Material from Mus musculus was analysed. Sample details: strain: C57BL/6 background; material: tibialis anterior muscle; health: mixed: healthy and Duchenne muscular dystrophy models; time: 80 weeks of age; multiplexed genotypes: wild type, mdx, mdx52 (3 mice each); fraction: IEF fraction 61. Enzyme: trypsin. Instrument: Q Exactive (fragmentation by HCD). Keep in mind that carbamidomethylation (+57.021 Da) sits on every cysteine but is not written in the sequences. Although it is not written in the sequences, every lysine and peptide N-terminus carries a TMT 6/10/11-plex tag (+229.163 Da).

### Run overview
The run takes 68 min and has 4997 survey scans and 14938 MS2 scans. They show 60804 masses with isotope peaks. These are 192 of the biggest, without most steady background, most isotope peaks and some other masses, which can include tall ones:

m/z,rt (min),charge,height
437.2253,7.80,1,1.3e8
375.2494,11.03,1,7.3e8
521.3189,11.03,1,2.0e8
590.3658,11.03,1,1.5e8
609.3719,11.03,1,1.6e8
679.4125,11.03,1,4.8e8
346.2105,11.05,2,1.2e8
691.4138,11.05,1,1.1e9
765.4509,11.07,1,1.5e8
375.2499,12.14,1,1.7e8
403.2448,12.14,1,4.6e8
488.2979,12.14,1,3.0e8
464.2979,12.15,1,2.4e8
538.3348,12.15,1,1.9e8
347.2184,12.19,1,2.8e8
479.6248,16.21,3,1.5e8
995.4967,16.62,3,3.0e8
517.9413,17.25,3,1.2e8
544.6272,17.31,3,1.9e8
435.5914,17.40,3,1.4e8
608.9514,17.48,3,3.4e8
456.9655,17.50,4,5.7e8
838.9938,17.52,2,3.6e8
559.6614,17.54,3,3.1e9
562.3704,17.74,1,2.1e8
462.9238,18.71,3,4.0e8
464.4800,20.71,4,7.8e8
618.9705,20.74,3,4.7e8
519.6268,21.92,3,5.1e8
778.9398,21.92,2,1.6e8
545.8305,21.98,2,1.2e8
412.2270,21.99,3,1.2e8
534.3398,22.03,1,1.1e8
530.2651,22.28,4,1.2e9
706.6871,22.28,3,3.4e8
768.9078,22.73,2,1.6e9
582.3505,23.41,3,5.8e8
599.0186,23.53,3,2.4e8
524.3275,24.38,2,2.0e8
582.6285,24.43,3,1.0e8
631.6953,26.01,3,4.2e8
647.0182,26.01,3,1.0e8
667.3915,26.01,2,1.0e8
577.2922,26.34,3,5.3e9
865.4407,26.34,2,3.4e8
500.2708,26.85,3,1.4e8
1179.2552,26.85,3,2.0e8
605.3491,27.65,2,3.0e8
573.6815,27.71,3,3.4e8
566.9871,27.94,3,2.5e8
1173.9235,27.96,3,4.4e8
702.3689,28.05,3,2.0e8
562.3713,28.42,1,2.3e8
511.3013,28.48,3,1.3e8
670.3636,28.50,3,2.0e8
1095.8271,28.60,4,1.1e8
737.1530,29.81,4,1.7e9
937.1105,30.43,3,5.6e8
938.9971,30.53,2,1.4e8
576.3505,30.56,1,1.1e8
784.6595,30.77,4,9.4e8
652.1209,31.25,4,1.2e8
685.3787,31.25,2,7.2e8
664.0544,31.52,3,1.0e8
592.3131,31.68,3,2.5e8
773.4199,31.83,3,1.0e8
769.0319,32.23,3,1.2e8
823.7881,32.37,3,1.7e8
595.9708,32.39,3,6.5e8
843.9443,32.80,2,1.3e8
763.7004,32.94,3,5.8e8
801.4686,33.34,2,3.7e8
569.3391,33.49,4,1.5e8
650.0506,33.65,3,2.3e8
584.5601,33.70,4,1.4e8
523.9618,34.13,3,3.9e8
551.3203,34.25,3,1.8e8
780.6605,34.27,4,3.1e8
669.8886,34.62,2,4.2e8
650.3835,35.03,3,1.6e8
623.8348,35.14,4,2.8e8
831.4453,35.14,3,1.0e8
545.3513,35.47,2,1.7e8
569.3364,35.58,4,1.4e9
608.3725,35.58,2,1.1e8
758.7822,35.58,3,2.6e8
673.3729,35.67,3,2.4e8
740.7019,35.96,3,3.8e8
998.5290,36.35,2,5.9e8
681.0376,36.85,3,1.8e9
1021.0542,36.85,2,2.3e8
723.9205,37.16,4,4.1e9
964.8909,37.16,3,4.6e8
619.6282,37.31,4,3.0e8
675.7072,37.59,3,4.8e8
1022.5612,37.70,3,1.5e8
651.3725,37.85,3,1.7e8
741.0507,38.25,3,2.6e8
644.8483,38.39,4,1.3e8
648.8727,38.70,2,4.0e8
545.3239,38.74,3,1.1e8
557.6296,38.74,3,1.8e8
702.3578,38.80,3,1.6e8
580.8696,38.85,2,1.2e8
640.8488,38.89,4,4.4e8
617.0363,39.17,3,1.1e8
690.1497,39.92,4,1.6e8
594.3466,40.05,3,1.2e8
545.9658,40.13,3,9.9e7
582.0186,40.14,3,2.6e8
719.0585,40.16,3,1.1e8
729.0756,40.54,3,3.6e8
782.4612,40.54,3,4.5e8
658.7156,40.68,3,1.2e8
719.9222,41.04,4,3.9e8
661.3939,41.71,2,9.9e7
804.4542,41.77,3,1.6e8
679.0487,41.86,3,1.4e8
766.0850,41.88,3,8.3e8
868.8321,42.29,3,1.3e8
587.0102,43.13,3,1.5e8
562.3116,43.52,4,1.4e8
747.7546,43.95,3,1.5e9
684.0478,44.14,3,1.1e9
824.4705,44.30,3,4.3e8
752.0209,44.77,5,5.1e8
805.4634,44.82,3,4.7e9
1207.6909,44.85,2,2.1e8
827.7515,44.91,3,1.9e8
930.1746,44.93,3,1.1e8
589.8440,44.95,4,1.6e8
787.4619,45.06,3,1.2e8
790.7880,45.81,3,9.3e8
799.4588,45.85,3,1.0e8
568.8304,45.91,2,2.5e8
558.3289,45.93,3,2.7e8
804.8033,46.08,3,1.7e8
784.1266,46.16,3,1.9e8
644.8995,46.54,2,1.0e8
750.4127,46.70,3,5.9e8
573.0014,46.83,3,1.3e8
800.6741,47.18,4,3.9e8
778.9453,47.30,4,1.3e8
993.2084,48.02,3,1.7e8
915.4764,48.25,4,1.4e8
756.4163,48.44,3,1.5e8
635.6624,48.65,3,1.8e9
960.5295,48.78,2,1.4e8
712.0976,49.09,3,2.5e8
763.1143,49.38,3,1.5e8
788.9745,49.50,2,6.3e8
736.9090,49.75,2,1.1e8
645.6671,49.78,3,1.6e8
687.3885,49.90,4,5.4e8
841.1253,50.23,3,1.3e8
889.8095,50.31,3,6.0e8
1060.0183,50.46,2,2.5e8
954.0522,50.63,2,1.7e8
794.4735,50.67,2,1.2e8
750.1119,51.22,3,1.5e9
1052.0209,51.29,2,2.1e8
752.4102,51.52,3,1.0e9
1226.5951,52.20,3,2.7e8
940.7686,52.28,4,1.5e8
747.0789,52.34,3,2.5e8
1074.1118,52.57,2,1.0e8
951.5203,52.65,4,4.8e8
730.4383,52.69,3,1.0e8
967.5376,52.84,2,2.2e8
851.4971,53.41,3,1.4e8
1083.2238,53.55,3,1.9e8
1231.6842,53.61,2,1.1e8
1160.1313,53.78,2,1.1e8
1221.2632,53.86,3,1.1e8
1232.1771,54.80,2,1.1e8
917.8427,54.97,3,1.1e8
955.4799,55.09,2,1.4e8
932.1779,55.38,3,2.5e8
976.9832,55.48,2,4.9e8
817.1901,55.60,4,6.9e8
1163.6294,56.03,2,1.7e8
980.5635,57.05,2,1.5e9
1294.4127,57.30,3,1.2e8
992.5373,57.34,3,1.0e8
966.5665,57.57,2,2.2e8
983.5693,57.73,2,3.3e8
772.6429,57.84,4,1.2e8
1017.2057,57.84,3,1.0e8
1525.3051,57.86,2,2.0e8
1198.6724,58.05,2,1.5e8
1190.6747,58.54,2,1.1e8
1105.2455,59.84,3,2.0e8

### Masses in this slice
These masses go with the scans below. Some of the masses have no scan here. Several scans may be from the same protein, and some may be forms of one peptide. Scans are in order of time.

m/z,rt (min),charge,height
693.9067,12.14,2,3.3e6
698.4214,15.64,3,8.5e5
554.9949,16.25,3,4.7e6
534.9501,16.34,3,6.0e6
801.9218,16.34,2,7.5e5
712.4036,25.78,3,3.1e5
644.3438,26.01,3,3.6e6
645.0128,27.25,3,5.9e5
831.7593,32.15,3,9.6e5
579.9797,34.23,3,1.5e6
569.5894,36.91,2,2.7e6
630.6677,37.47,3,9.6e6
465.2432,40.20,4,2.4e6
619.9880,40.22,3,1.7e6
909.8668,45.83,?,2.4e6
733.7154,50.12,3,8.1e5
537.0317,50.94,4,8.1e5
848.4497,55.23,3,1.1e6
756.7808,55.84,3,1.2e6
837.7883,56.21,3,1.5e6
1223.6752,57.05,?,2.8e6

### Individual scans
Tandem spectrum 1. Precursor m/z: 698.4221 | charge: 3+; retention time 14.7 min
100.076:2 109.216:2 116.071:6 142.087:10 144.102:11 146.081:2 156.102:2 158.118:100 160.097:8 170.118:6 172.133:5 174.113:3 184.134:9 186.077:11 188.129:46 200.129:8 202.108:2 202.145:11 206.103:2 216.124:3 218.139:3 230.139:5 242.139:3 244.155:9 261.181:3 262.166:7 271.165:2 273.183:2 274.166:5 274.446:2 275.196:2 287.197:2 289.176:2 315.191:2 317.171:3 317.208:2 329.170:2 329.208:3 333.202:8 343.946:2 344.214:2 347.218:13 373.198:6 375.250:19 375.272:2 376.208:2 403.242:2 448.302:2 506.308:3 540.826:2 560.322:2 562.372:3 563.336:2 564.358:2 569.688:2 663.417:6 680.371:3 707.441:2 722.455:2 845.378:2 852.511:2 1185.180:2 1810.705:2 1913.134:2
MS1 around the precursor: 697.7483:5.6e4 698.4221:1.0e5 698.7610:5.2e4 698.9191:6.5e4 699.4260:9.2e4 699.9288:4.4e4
ID: no reliable match

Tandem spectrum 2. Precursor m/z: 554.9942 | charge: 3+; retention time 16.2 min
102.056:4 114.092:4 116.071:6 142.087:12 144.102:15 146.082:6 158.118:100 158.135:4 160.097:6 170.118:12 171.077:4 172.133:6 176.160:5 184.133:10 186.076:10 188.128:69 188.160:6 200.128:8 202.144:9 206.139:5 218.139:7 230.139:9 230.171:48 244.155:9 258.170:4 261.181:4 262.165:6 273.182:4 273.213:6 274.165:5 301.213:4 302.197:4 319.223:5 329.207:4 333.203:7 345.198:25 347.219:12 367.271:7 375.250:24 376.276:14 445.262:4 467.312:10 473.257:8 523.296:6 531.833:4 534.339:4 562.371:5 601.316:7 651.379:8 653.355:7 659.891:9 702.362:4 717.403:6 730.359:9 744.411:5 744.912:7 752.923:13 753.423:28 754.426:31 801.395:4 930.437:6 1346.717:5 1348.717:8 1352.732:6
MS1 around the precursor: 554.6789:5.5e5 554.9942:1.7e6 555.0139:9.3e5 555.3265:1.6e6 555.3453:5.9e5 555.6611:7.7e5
ID: DQQEAEKK
Match probability: 0.99
Protein: Cytoplasmic dynein 1 heavy chain 1 (Dync1h1, Q9JHU4)
Annotation: 230.171 intact tag, 345.198 b1+, 376.276 y1+, 467.312 y4++, 659.891 y7++, 730.359 b4+, 473.257 b2+, 651.379 y7-NH3++, 601.316 b3+, 367.271 y2++, 930.437 b6+, 531.833 y5++, 445.262 a2+, 102.056 immonium E, 702.362 a4+, 801.395 b5+

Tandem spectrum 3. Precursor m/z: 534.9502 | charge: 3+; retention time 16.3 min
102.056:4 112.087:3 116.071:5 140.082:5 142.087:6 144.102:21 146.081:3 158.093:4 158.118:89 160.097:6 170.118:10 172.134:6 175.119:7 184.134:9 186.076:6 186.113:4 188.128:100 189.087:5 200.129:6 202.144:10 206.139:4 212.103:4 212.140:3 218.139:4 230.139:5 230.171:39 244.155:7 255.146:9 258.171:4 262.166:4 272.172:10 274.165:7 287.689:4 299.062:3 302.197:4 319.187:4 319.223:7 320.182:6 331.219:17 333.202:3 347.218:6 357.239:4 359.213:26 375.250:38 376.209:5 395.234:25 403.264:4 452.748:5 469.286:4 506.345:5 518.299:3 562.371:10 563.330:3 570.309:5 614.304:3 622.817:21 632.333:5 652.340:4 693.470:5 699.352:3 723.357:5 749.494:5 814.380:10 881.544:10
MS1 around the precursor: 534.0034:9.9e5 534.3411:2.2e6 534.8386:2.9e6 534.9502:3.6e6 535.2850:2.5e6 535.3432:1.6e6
ID: EPNEDCKPR
Match probability: 0.99
Protein: Catenin delta-1 (Ctnnd1, P30999)
Annotation: 230.171 intact tag, 359.213 b1+, 395.234 y4++, 622.817 y8++, 331.219 a1+, 272.172 y2+, 814.380 b5+, 255.146 y2-NH3+, 175.119 y1+, 452.748 y5++, 570.309 b3+, 102.056 immonium E, 158.093 y1-NH3+, 699.352 b4+, 112.087 immonium R-NH3, 614.304 y8-NH3++

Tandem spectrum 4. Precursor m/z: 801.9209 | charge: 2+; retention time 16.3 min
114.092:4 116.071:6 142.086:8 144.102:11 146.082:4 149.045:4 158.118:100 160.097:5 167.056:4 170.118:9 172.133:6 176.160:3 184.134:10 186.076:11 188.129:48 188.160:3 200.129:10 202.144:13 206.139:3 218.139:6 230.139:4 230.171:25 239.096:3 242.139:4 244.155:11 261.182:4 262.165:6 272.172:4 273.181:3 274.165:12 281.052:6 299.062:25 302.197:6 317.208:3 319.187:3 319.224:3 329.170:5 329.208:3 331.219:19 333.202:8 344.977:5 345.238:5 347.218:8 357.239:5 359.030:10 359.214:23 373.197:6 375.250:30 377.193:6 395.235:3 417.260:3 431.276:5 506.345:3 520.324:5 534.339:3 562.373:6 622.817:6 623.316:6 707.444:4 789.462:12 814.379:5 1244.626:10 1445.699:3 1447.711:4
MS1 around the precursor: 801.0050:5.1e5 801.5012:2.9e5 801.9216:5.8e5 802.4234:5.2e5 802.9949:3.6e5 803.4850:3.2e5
Same neutral mass as scan 3, at another charge and at about the same time. Recurring here: scan 3's b1+, b5+, y2+, y4++ and y8++.
ID: EPNEDCKPR
Match probability: 0.85
Protein: Catenin delta-1 (Ctnnd1, P30999)
Annotation: 230.171 intact tag, 359.214 b1+, 331.219 a1+, 789.462 y4+, 1244.626 y8+, 623.316 y8++ iso1, 622.817 y8++, 814.379 b5+, 272.172 y2+, 395.235 y4++

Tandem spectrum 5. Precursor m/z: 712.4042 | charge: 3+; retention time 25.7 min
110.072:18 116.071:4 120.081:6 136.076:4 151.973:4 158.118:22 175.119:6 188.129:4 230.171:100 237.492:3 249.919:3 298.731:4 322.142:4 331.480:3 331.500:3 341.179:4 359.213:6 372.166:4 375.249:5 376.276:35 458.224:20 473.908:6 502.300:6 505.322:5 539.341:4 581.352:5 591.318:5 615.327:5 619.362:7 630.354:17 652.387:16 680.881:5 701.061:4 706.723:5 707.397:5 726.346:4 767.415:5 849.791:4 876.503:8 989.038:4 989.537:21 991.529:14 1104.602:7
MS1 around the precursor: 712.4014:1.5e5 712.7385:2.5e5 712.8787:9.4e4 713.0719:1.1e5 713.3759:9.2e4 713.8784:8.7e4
ID: ENSNKIDTGVNEK
Match probability: 0.99
Protein: Pericentriolar material 1 protein (Pcm1, Q9R0L6)
Annotation: 230.171 intact tag, 376.276 y1+, 630.354 b7++, 991.529 y7+, 876.503 y6+, 619.362 y3+, 1104.602 y8+, 359.213 b1+, 505.322 y2+, 706.723 prec-NH3+++, 680.881 b8++

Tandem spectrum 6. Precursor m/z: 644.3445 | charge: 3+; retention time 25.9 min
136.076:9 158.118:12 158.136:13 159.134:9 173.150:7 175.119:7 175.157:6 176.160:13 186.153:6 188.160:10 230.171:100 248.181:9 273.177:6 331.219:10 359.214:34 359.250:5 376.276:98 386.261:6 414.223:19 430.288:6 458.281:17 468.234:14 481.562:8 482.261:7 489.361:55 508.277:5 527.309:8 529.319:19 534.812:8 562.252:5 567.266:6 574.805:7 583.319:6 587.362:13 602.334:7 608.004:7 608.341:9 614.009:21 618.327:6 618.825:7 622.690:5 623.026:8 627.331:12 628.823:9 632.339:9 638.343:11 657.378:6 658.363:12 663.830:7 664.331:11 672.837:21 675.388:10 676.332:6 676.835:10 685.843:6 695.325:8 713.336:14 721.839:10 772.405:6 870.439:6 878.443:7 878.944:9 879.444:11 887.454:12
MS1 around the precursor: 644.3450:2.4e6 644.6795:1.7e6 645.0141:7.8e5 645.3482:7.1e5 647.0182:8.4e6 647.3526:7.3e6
ID: EVAENCKDIK plus a calcium ion in place of two protons (+37.947 Da), site not determined
Match probability: 0.90
Protein: Isocitrate dehydrogenase [NAD] subunit alpha, mitochondrial (Idh3a, Q9D6R2)
Annotation: 230.171 intact tag, 376.276 y1+, 489.361 y2+, 359.214 b1+, 529.319 b3+, 458.281 b2+, 658.363 b4+, 638.343 prec-H2O+++, 331.219 a1+, 721.839 b8++, 632.339 internal NCK, 628.823 y6-NH3++, 772.405 b5+, 430.288 a2+, 359.250 y1-NH3+

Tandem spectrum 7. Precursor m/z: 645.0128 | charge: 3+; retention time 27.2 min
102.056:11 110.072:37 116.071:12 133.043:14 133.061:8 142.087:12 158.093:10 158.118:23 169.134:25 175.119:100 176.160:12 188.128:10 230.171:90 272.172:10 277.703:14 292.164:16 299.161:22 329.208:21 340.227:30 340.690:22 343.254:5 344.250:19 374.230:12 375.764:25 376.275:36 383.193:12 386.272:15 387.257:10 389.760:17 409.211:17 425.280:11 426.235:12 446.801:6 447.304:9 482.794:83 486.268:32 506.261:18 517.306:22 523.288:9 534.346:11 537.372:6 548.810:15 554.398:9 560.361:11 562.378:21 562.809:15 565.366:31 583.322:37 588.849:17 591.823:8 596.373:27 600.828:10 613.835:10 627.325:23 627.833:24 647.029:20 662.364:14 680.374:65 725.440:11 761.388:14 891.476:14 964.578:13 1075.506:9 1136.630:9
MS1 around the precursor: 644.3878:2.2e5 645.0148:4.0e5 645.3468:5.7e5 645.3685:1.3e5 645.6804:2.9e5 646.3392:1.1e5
ID: RPVPVADCEPPPVDR
Match probability: 0.99
Protein: GRB2-associated-binding protein 1 (Gab1, Q9QYY0)
Annotation: 175.119 y1+, 230.171 intact tag, 482.794 b7++, 680.374 y6+, 583.322 y5+, 486.268 y4+, 565.366 b3-NH3+, 340.227 b4++, 627.325 b9++, 340.690 y6++, 506.261 internal PPPVD, 409.211 internal PPVD, 389.760 b5++, 292.164 y5++, 562.809 b8++, 386.272 b1+, 133.043 immonium C(cam), 662.364 y6-H2O+, 964.578 b7+, 383.193 internal PVAD, 102.056 immonium E, 425.280 b6++, 158.093 y1-NH3+, 554.398 a3+

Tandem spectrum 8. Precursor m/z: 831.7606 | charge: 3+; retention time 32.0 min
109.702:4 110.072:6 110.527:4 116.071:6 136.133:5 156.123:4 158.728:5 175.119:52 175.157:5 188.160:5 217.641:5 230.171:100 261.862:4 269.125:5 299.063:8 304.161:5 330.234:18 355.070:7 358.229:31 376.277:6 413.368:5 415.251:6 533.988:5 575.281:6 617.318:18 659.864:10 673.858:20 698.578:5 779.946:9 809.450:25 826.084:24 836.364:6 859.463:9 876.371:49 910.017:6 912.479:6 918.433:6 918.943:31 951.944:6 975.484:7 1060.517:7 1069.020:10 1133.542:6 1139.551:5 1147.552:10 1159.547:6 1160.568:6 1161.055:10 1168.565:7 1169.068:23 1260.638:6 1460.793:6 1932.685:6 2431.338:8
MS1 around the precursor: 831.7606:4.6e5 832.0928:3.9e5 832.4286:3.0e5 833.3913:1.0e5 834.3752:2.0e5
ID: QGCGEDKICQSNLQLER
Match probability: 0.99
Protein: Integrin alpha-7 (Itga7, A0A8V5L190)
Annotation: 230.171 intact tag, 175.119 y1+, 876.371 b6+, 358.229 b1+, 809.450 y11++, 826.084 prec-NH3+++, 673.858 b8++, 330.234 a1+, 617.318 b7++, 1147.552 y9+, 859.463 y7+, 1260.638 y10+, 918.433 b12++, 415.251 b2+, 575.281 b3+, 304.161 y2+

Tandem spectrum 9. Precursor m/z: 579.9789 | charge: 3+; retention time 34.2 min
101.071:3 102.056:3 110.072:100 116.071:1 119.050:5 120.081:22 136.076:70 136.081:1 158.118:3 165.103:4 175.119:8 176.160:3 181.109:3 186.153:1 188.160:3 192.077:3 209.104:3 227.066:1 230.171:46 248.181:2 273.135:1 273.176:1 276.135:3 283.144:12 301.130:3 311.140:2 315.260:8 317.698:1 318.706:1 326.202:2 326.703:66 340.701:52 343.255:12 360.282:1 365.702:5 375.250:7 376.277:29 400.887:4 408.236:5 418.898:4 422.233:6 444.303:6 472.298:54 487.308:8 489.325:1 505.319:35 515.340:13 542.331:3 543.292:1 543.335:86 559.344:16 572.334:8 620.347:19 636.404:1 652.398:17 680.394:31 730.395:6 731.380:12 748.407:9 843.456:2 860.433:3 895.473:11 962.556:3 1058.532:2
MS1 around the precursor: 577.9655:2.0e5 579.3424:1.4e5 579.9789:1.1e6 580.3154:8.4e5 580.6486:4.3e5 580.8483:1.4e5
ID: IEAHYFQDEK
Match probability: 0.99
Protein: Secretion-regulating guanine nucleotide exchange factor (Sergef, Q80YD6)
Annotation: 110.072 immonium H, 543.335 b3+, 136.076 immonium Y, 472.298 b2+, 340.701 b4++, 230.171 intact tag, 505.319 y2+, 680.394 b4+, 376.277 y1+, 120.081 immonium F, 620.347 y3+, 652.398 a4+, 515.340 a3+, 283.144 internal YF-CO, 731.380 y4-NH3+, 343.255 b1+, 895.473 y5+, 748.407 y4+, 487.308 y2-H2O+, 315.260 a1+, 730.395 y4-H2O+, 422.233 b5++, 444.303 a2+, 365.702 y4-H2O++, 101.071 immonium Q, 209.104 internal AH, 276.135 internal FQ, 301.130 internal HY, 102.056 immonium E, 181.109 internal AH-CO, 1058.532 y6+, 843.456 b5+, 311.140 internal YF, 273.135 internal HY-CO

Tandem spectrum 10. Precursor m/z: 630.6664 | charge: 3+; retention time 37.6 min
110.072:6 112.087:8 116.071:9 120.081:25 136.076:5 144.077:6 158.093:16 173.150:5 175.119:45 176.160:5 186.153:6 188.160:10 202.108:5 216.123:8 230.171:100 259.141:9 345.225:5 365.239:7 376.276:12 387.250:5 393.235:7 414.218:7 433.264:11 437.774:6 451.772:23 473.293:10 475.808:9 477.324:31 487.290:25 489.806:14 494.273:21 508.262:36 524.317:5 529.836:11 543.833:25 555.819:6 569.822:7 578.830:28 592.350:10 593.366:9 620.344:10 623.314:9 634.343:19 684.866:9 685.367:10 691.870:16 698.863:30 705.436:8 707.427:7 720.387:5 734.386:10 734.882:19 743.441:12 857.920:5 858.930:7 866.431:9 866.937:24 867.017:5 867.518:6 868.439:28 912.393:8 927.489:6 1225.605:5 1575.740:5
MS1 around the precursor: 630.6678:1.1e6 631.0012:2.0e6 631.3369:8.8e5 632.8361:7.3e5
ID: YDKICEEAFTR
Match probability: 0.99
Protein: 2-oxoglutarate dehydrogenase complex component E1 (Ogdh, Q60597)
Annotation: 230.171 intact tag, 175.119 y1+, 508.262 b2+, 698.863 b7++, 120.081 immonium F, 494.273 y4+, 634.343 b6++, 691.870 y9++, 158.093 y1-NH3+, 489.806 b4++, 433.264 b3++, 734.386 b8++, 623.314 y5+, 259.141 y2-NH3+, 112.087 immonium R-NH3, 912.393 y7+, 393.235 b1+, 569.822 b5++, 365.239 a1+, 136.076 immonium Y

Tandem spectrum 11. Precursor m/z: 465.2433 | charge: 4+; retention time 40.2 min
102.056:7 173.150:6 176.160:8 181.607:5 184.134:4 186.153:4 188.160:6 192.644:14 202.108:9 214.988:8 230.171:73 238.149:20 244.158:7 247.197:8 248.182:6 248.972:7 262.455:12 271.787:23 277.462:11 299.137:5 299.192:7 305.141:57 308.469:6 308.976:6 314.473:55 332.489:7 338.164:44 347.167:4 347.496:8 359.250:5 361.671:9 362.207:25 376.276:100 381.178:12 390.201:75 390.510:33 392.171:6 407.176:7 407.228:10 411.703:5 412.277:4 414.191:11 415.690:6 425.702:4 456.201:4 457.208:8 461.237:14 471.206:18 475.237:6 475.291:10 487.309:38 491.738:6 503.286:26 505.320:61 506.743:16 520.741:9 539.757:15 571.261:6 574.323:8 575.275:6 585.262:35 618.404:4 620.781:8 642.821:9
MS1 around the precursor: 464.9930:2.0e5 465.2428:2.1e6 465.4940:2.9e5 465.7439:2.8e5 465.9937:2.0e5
ID: CIASNQVEALEK and a calcium ion in place of two protons (+37.947 Da), position not fixed by the fragments
Match probability: 0.90
Protein: Leucine-rich PPR motif-containing protein, mitochondrial (Lrpprc, Q6PB66)
Annotation: 376.276 y1+, 390.201 b1+, 230.171 intact tag, 505.320 y2+, 487.309 y2-H2O+, 503.286 b2+, 362.207 a1+, 475.291 a2+, 642.821 y9++, 574.323 b3+, 102.056 immonium E, 244.158 y2-H2O++, 359.250 y1-NH3+, 618.404 y3+

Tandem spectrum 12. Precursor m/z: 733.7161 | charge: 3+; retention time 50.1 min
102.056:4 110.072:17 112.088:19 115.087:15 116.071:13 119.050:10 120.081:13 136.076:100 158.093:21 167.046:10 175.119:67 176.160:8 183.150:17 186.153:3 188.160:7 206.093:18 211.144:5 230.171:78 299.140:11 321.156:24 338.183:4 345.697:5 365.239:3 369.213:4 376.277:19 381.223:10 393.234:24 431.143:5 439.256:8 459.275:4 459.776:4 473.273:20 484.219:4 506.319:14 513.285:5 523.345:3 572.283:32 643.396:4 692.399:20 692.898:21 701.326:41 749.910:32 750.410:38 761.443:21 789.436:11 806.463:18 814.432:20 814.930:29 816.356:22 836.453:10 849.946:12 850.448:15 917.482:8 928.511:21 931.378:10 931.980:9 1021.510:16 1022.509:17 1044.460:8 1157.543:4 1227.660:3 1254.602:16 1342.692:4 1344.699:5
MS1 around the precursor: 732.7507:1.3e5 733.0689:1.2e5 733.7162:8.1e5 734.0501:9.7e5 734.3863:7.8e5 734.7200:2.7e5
ID: YLD[Dehydrated]SVRPLLDDEAYYR
Match probability: 0.70
Could also be: YLDS[Dehydrated]VRPLLDDEAYYR (confidence 0.15)
These differ only in where the modification sits.
Protein: Carnitine O-palmitoyltransferase 1, muscle isoform (Cpt1b, Q924X2)
Annotation (first sequence): 136.076 immonium Y, 230.171 intact tag, 175.119 y1+, 701.326 y5+, 750.410 b11++ iso1, 749.910 b11++, 572.283 y4+, 814.930 b12++ iso1, 393.234 b1+, 321.156 y2-NH3+, 816.356 y6+, 158.093 y1-NH3+, 761.443 a5+, 928.511 b6-NH3+, 692.898 b10++ iso1, 692.399 b10++, 473.273 b6++, 814.432 b12++, 112.088 immonium R-NH3, 183.150 internal PL-CO, 1254.602 y10+, 850.448 b13++ iso1, 506.319 b2+, 849.946 b13++, 789.436 b5+, 931.378 y7+, 1044.460 y8+, 439.256 internal PLLD, 211.144 internal PL, 431.143 internal DDEA, 513.285 b7-NH3++, 102.056 immonium E, 338.183 y2+, 484.219 y3-NH3+, 1157.543 y9+, 365.239 a1+

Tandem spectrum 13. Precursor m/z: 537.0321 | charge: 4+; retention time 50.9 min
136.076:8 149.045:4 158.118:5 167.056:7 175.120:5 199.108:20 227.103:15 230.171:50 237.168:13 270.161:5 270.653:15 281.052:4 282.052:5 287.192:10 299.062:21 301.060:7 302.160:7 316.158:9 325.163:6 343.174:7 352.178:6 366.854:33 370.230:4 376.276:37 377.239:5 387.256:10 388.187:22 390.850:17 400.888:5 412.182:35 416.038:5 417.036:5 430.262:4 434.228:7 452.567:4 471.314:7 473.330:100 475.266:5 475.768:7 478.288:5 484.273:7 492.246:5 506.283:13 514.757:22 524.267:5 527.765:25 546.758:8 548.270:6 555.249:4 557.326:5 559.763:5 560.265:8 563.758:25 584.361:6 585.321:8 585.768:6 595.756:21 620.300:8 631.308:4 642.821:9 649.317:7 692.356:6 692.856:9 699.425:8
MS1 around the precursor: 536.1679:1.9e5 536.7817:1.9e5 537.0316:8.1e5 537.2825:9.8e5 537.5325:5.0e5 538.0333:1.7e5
ID: GM[Oxidation]NTLVGYDLVPEPK, carrying a calcium ion in place of two protons (+37.947 Da) at an undetermined site
Match probability: 0.90
Protein: Cytochrome c oxidase subunit 5A, mitochondrial (Cox5a, P12787)
Annotation: 473.330 y2+, 230.171 intact tag, 376.276 y1+, 237.168 y2++, 287.192 b1+, 692.856 y10++ iso1, 642.821 y9++, 136.076 immonium Y, 585.321 b4-CH4SO+, 434.228 b2+, 484.273 b3-CH4SO+, 649.317 b4+, 692.356 y10++, 548.270 b3+, 524.267 y7-NH3++, 475.266 y6++, 370.230 b2-CH4SO+, 631.308 b4-H2O+

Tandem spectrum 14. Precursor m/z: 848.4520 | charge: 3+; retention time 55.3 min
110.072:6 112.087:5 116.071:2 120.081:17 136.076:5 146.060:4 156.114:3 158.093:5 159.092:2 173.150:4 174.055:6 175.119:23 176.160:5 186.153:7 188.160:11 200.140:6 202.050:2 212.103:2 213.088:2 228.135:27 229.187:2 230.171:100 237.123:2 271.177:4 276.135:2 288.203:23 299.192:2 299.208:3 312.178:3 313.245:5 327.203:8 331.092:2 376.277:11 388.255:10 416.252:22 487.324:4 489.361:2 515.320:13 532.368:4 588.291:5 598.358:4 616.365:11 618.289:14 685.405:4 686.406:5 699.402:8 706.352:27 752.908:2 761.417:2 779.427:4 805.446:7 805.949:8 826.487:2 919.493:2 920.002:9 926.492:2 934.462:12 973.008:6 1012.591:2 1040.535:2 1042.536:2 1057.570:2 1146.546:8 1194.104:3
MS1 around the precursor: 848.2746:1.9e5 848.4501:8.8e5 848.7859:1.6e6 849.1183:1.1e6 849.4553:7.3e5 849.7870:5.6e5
ID: WVTYFNKPDIDAW[Dioxidation]ELR
Match probability: 0.85
Protein: Cytochrome c oxidase subunit 5A, mitochondrial (Cox5a, P12787)
Annotation: 230.171 intact tag, 706.352 y5+, 175.119 y1+, 288.203 y2+, 416.252 b1+, 120.081 immonium F, 618.289 y4-NH3+, 515.320 b2+, 934.462 y7+, 616.365 b3+, 388.255 a1+, 805.949 b9++ iso1, 699.402 b7++, 1146.546 y9+, 805.446 b9++, 136.076 immonium Y, 112.087 immonium R-NH3, 158.093 y1-NH3+, 271.177 y2-NH3+, 487.324 a2+, 779.427 b4+, 598.358 b3-H2O+, 213.088 internal PD, 761.417 b4-H2O+, 919.493 b11++, 1040.535 b6+, 926.492 b5+, 159.092 immonium W

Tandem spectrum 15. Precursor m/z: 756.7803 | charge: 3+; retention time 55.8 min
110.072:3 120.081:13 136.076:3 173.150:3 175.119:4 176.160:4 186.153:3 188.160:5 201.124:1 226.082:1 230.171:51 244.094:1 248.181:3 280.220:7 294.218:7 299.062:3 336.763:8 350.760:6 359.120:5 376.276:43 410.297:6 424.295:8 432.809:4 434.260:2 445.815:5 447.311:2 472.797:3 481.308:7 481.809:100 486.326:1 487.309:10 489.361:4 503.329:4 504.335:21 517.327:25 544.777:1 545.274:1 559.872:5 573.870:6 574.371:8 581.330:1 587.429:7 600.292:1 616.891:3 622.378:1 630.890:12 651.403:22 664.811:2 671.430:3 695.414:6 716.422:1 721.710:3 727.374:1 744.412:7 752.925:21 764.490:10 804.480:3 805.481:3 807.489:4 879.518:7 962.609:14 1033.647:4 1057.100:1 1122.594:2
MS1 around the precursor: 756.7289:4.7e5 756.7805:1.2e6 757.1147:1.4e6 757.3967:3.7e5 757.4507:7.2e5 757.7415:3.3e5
ID: KLFDALNEDLFQK
Match probability: 0.99
Protein: Heat shock 70 kDa protein 13 (Hspa13, Q8BM72)
Annotation: 481.809 b4++, 230.171 intact tag, 376.276 y1+, 517.327 b5++, 651.403 y3+, 752.925 b9++, 504.335 y2+, 962.609 b4+, 120.081 immonium F, 630.890 b7++, 487.309 y2-NH3+, 764.490 y4+, 574.371 b6++ iso1, 424.295 b3++, 879.518 y5+, 587.429 b1+, 294.218 b1++, 744.412 b9-NH3++, 350.760 b2++, 695.414 b8++, 573.870 b6++, 359.120 internal NED, 1033.647 b5+, 1122.594 y7+, 226.082 internal NE-H2O, 486.326 y2-H2O+, 244.094 internal NE, 622.378 b7-NH3++

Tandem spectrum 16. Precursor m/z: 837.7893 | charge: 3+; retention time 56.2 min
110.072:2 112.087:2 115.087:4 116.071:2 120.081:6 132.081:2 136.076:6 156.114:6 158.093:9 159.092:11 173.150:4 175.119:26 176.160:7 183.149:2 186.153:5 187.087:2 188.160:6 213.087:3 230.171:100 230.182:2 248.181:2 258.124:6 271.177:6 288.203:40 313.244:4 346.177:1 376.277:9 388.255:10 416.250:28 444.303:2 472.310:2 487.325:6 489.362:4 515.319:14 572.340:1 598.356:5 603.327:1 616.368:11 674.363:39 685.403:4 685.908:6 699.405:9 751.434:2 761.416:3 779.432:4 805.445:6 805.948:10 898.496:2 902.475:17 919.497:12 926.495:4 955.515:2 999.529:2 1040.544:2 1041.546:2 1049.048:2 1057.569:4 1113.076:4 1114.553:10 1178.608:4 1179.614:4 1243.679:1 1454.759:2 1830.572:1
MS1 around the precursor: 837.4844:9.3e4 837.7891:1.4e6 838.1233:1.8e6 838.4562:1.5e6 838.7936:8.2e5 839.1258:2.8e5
Against scan 14, the neutral mass is about 31.99 Da lighter. Recurring here: that scan's b4+, b5+, b6+, b7++, b9++, b11++, y1+ and y2+. Shifted by that mass: scan 14's y5+ to 674.363, y7+ to 902.475, y9+ to 1114.553.
ID: WVTYFNKPDIDAWELR
Match probability: 0.99
Protein: Cytochrome c oxidase subunit 5A, mitochondrial (Cox5a, P12787)
Annotation: 230.171 intact tag, 288.203 y2+, 674.363 y5+, 416.250 b1+, 175.119 y1+, 902.475 y7+, 515.319 b2+, 919.497 b11++, 616.368 b3+, 159.092 immonium W, 1114.553 y9+, 805.948 b9++ iso1, 388.255 a1+, 158.093 y1-NH3+, 699.405 b7++, 805.445 b9++, 487.325 a2+, 271.177 y2-NH3+, 120.081 immonium F, 258.124 internal AW, 136.076 immonium Y, 598.356 b3-H2O+, 926.495 b5+, 779.432 b4+, 213.087 internal PD, 761.416 b4-H2O+, 1041.546 b6+ iso1, 472.310 internal NK, 1040.544 b6+, 112.087 immonium R-NH3, 751.434 a4+, 603.327 y4+

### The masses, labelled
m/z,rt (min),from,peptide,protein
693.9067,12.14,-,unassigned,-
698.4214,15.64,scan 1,unassigned,-
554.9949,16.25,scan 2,DQQEAEKK,Dync1h1
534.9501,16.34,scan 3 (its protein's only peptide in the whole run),EPNEDCKPR,Ctnnd1 (rests on one peptide)
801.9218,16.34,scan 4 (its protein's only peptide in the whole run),EPNEDCKPR,Ctnnd1 (rests on one peptide)
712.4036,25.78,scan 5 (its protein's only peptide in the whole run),ENSNKIDTGVNEK,Pcm1 (rests on one peptide)
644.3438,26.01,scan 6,"EVAENCKDIK and a calcium ion in place of two protons (+37.947 Da), position not fixed by the fragments",Idh3a
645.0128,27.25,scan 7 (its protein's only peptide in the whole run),RPVPVADCEPPPVDR,Gab1 (rests on one peptide)
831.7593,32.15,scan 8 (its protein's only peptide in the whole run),QGCGEDKICQSNLQLER,Itga7 (rests on one peptide)
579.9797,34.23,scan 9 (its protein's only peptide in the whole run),IEAHYFQDEK,Sergef (rests on one peptide)
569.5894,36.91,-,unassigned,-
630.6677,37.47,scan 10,YDKICEEAFTR,Ogdh
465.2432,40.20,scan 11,CIASNQVEALEK + a calcium ion in place of two protons (+37.947 Da) (site open),Lrpprc
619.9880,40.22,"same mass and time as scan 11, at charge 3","CIASNQVEALEK, carrying a calcium ion in place of two protons (+37.947 Da) at an undetermined site",Lrpprc
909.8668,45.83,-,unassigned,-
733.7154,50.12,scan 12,YLD[Dehydrated]SVRPLLDDEAYYR (site uncertain),Cpt1b
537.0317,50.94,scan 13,"GM[Oxidation]NTLVGYDLVPEPK, carrying a calcium ion in place of two protons (+37.947 Da) at an undetermined site",Cox5a
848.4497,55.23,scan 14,WVTYFNKPDIDAW[Dioxidation]ELR,Cox5a
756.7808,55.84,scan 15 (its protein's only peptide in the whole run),KLFDALNEDLFQK,Hspa13 (rests on one peptide)
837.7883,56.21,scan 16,WVTYFNKPDIDAWELR,Cox5a
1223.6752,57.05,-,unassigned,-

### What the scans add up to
- Scans 13, 14 and 16: 2 peptides of Cytochrome c oxidase subunit 5A, mitochondrial (Cox5a, P12787). These scans cover residues 52-67 and 69-83 of its 146 residues.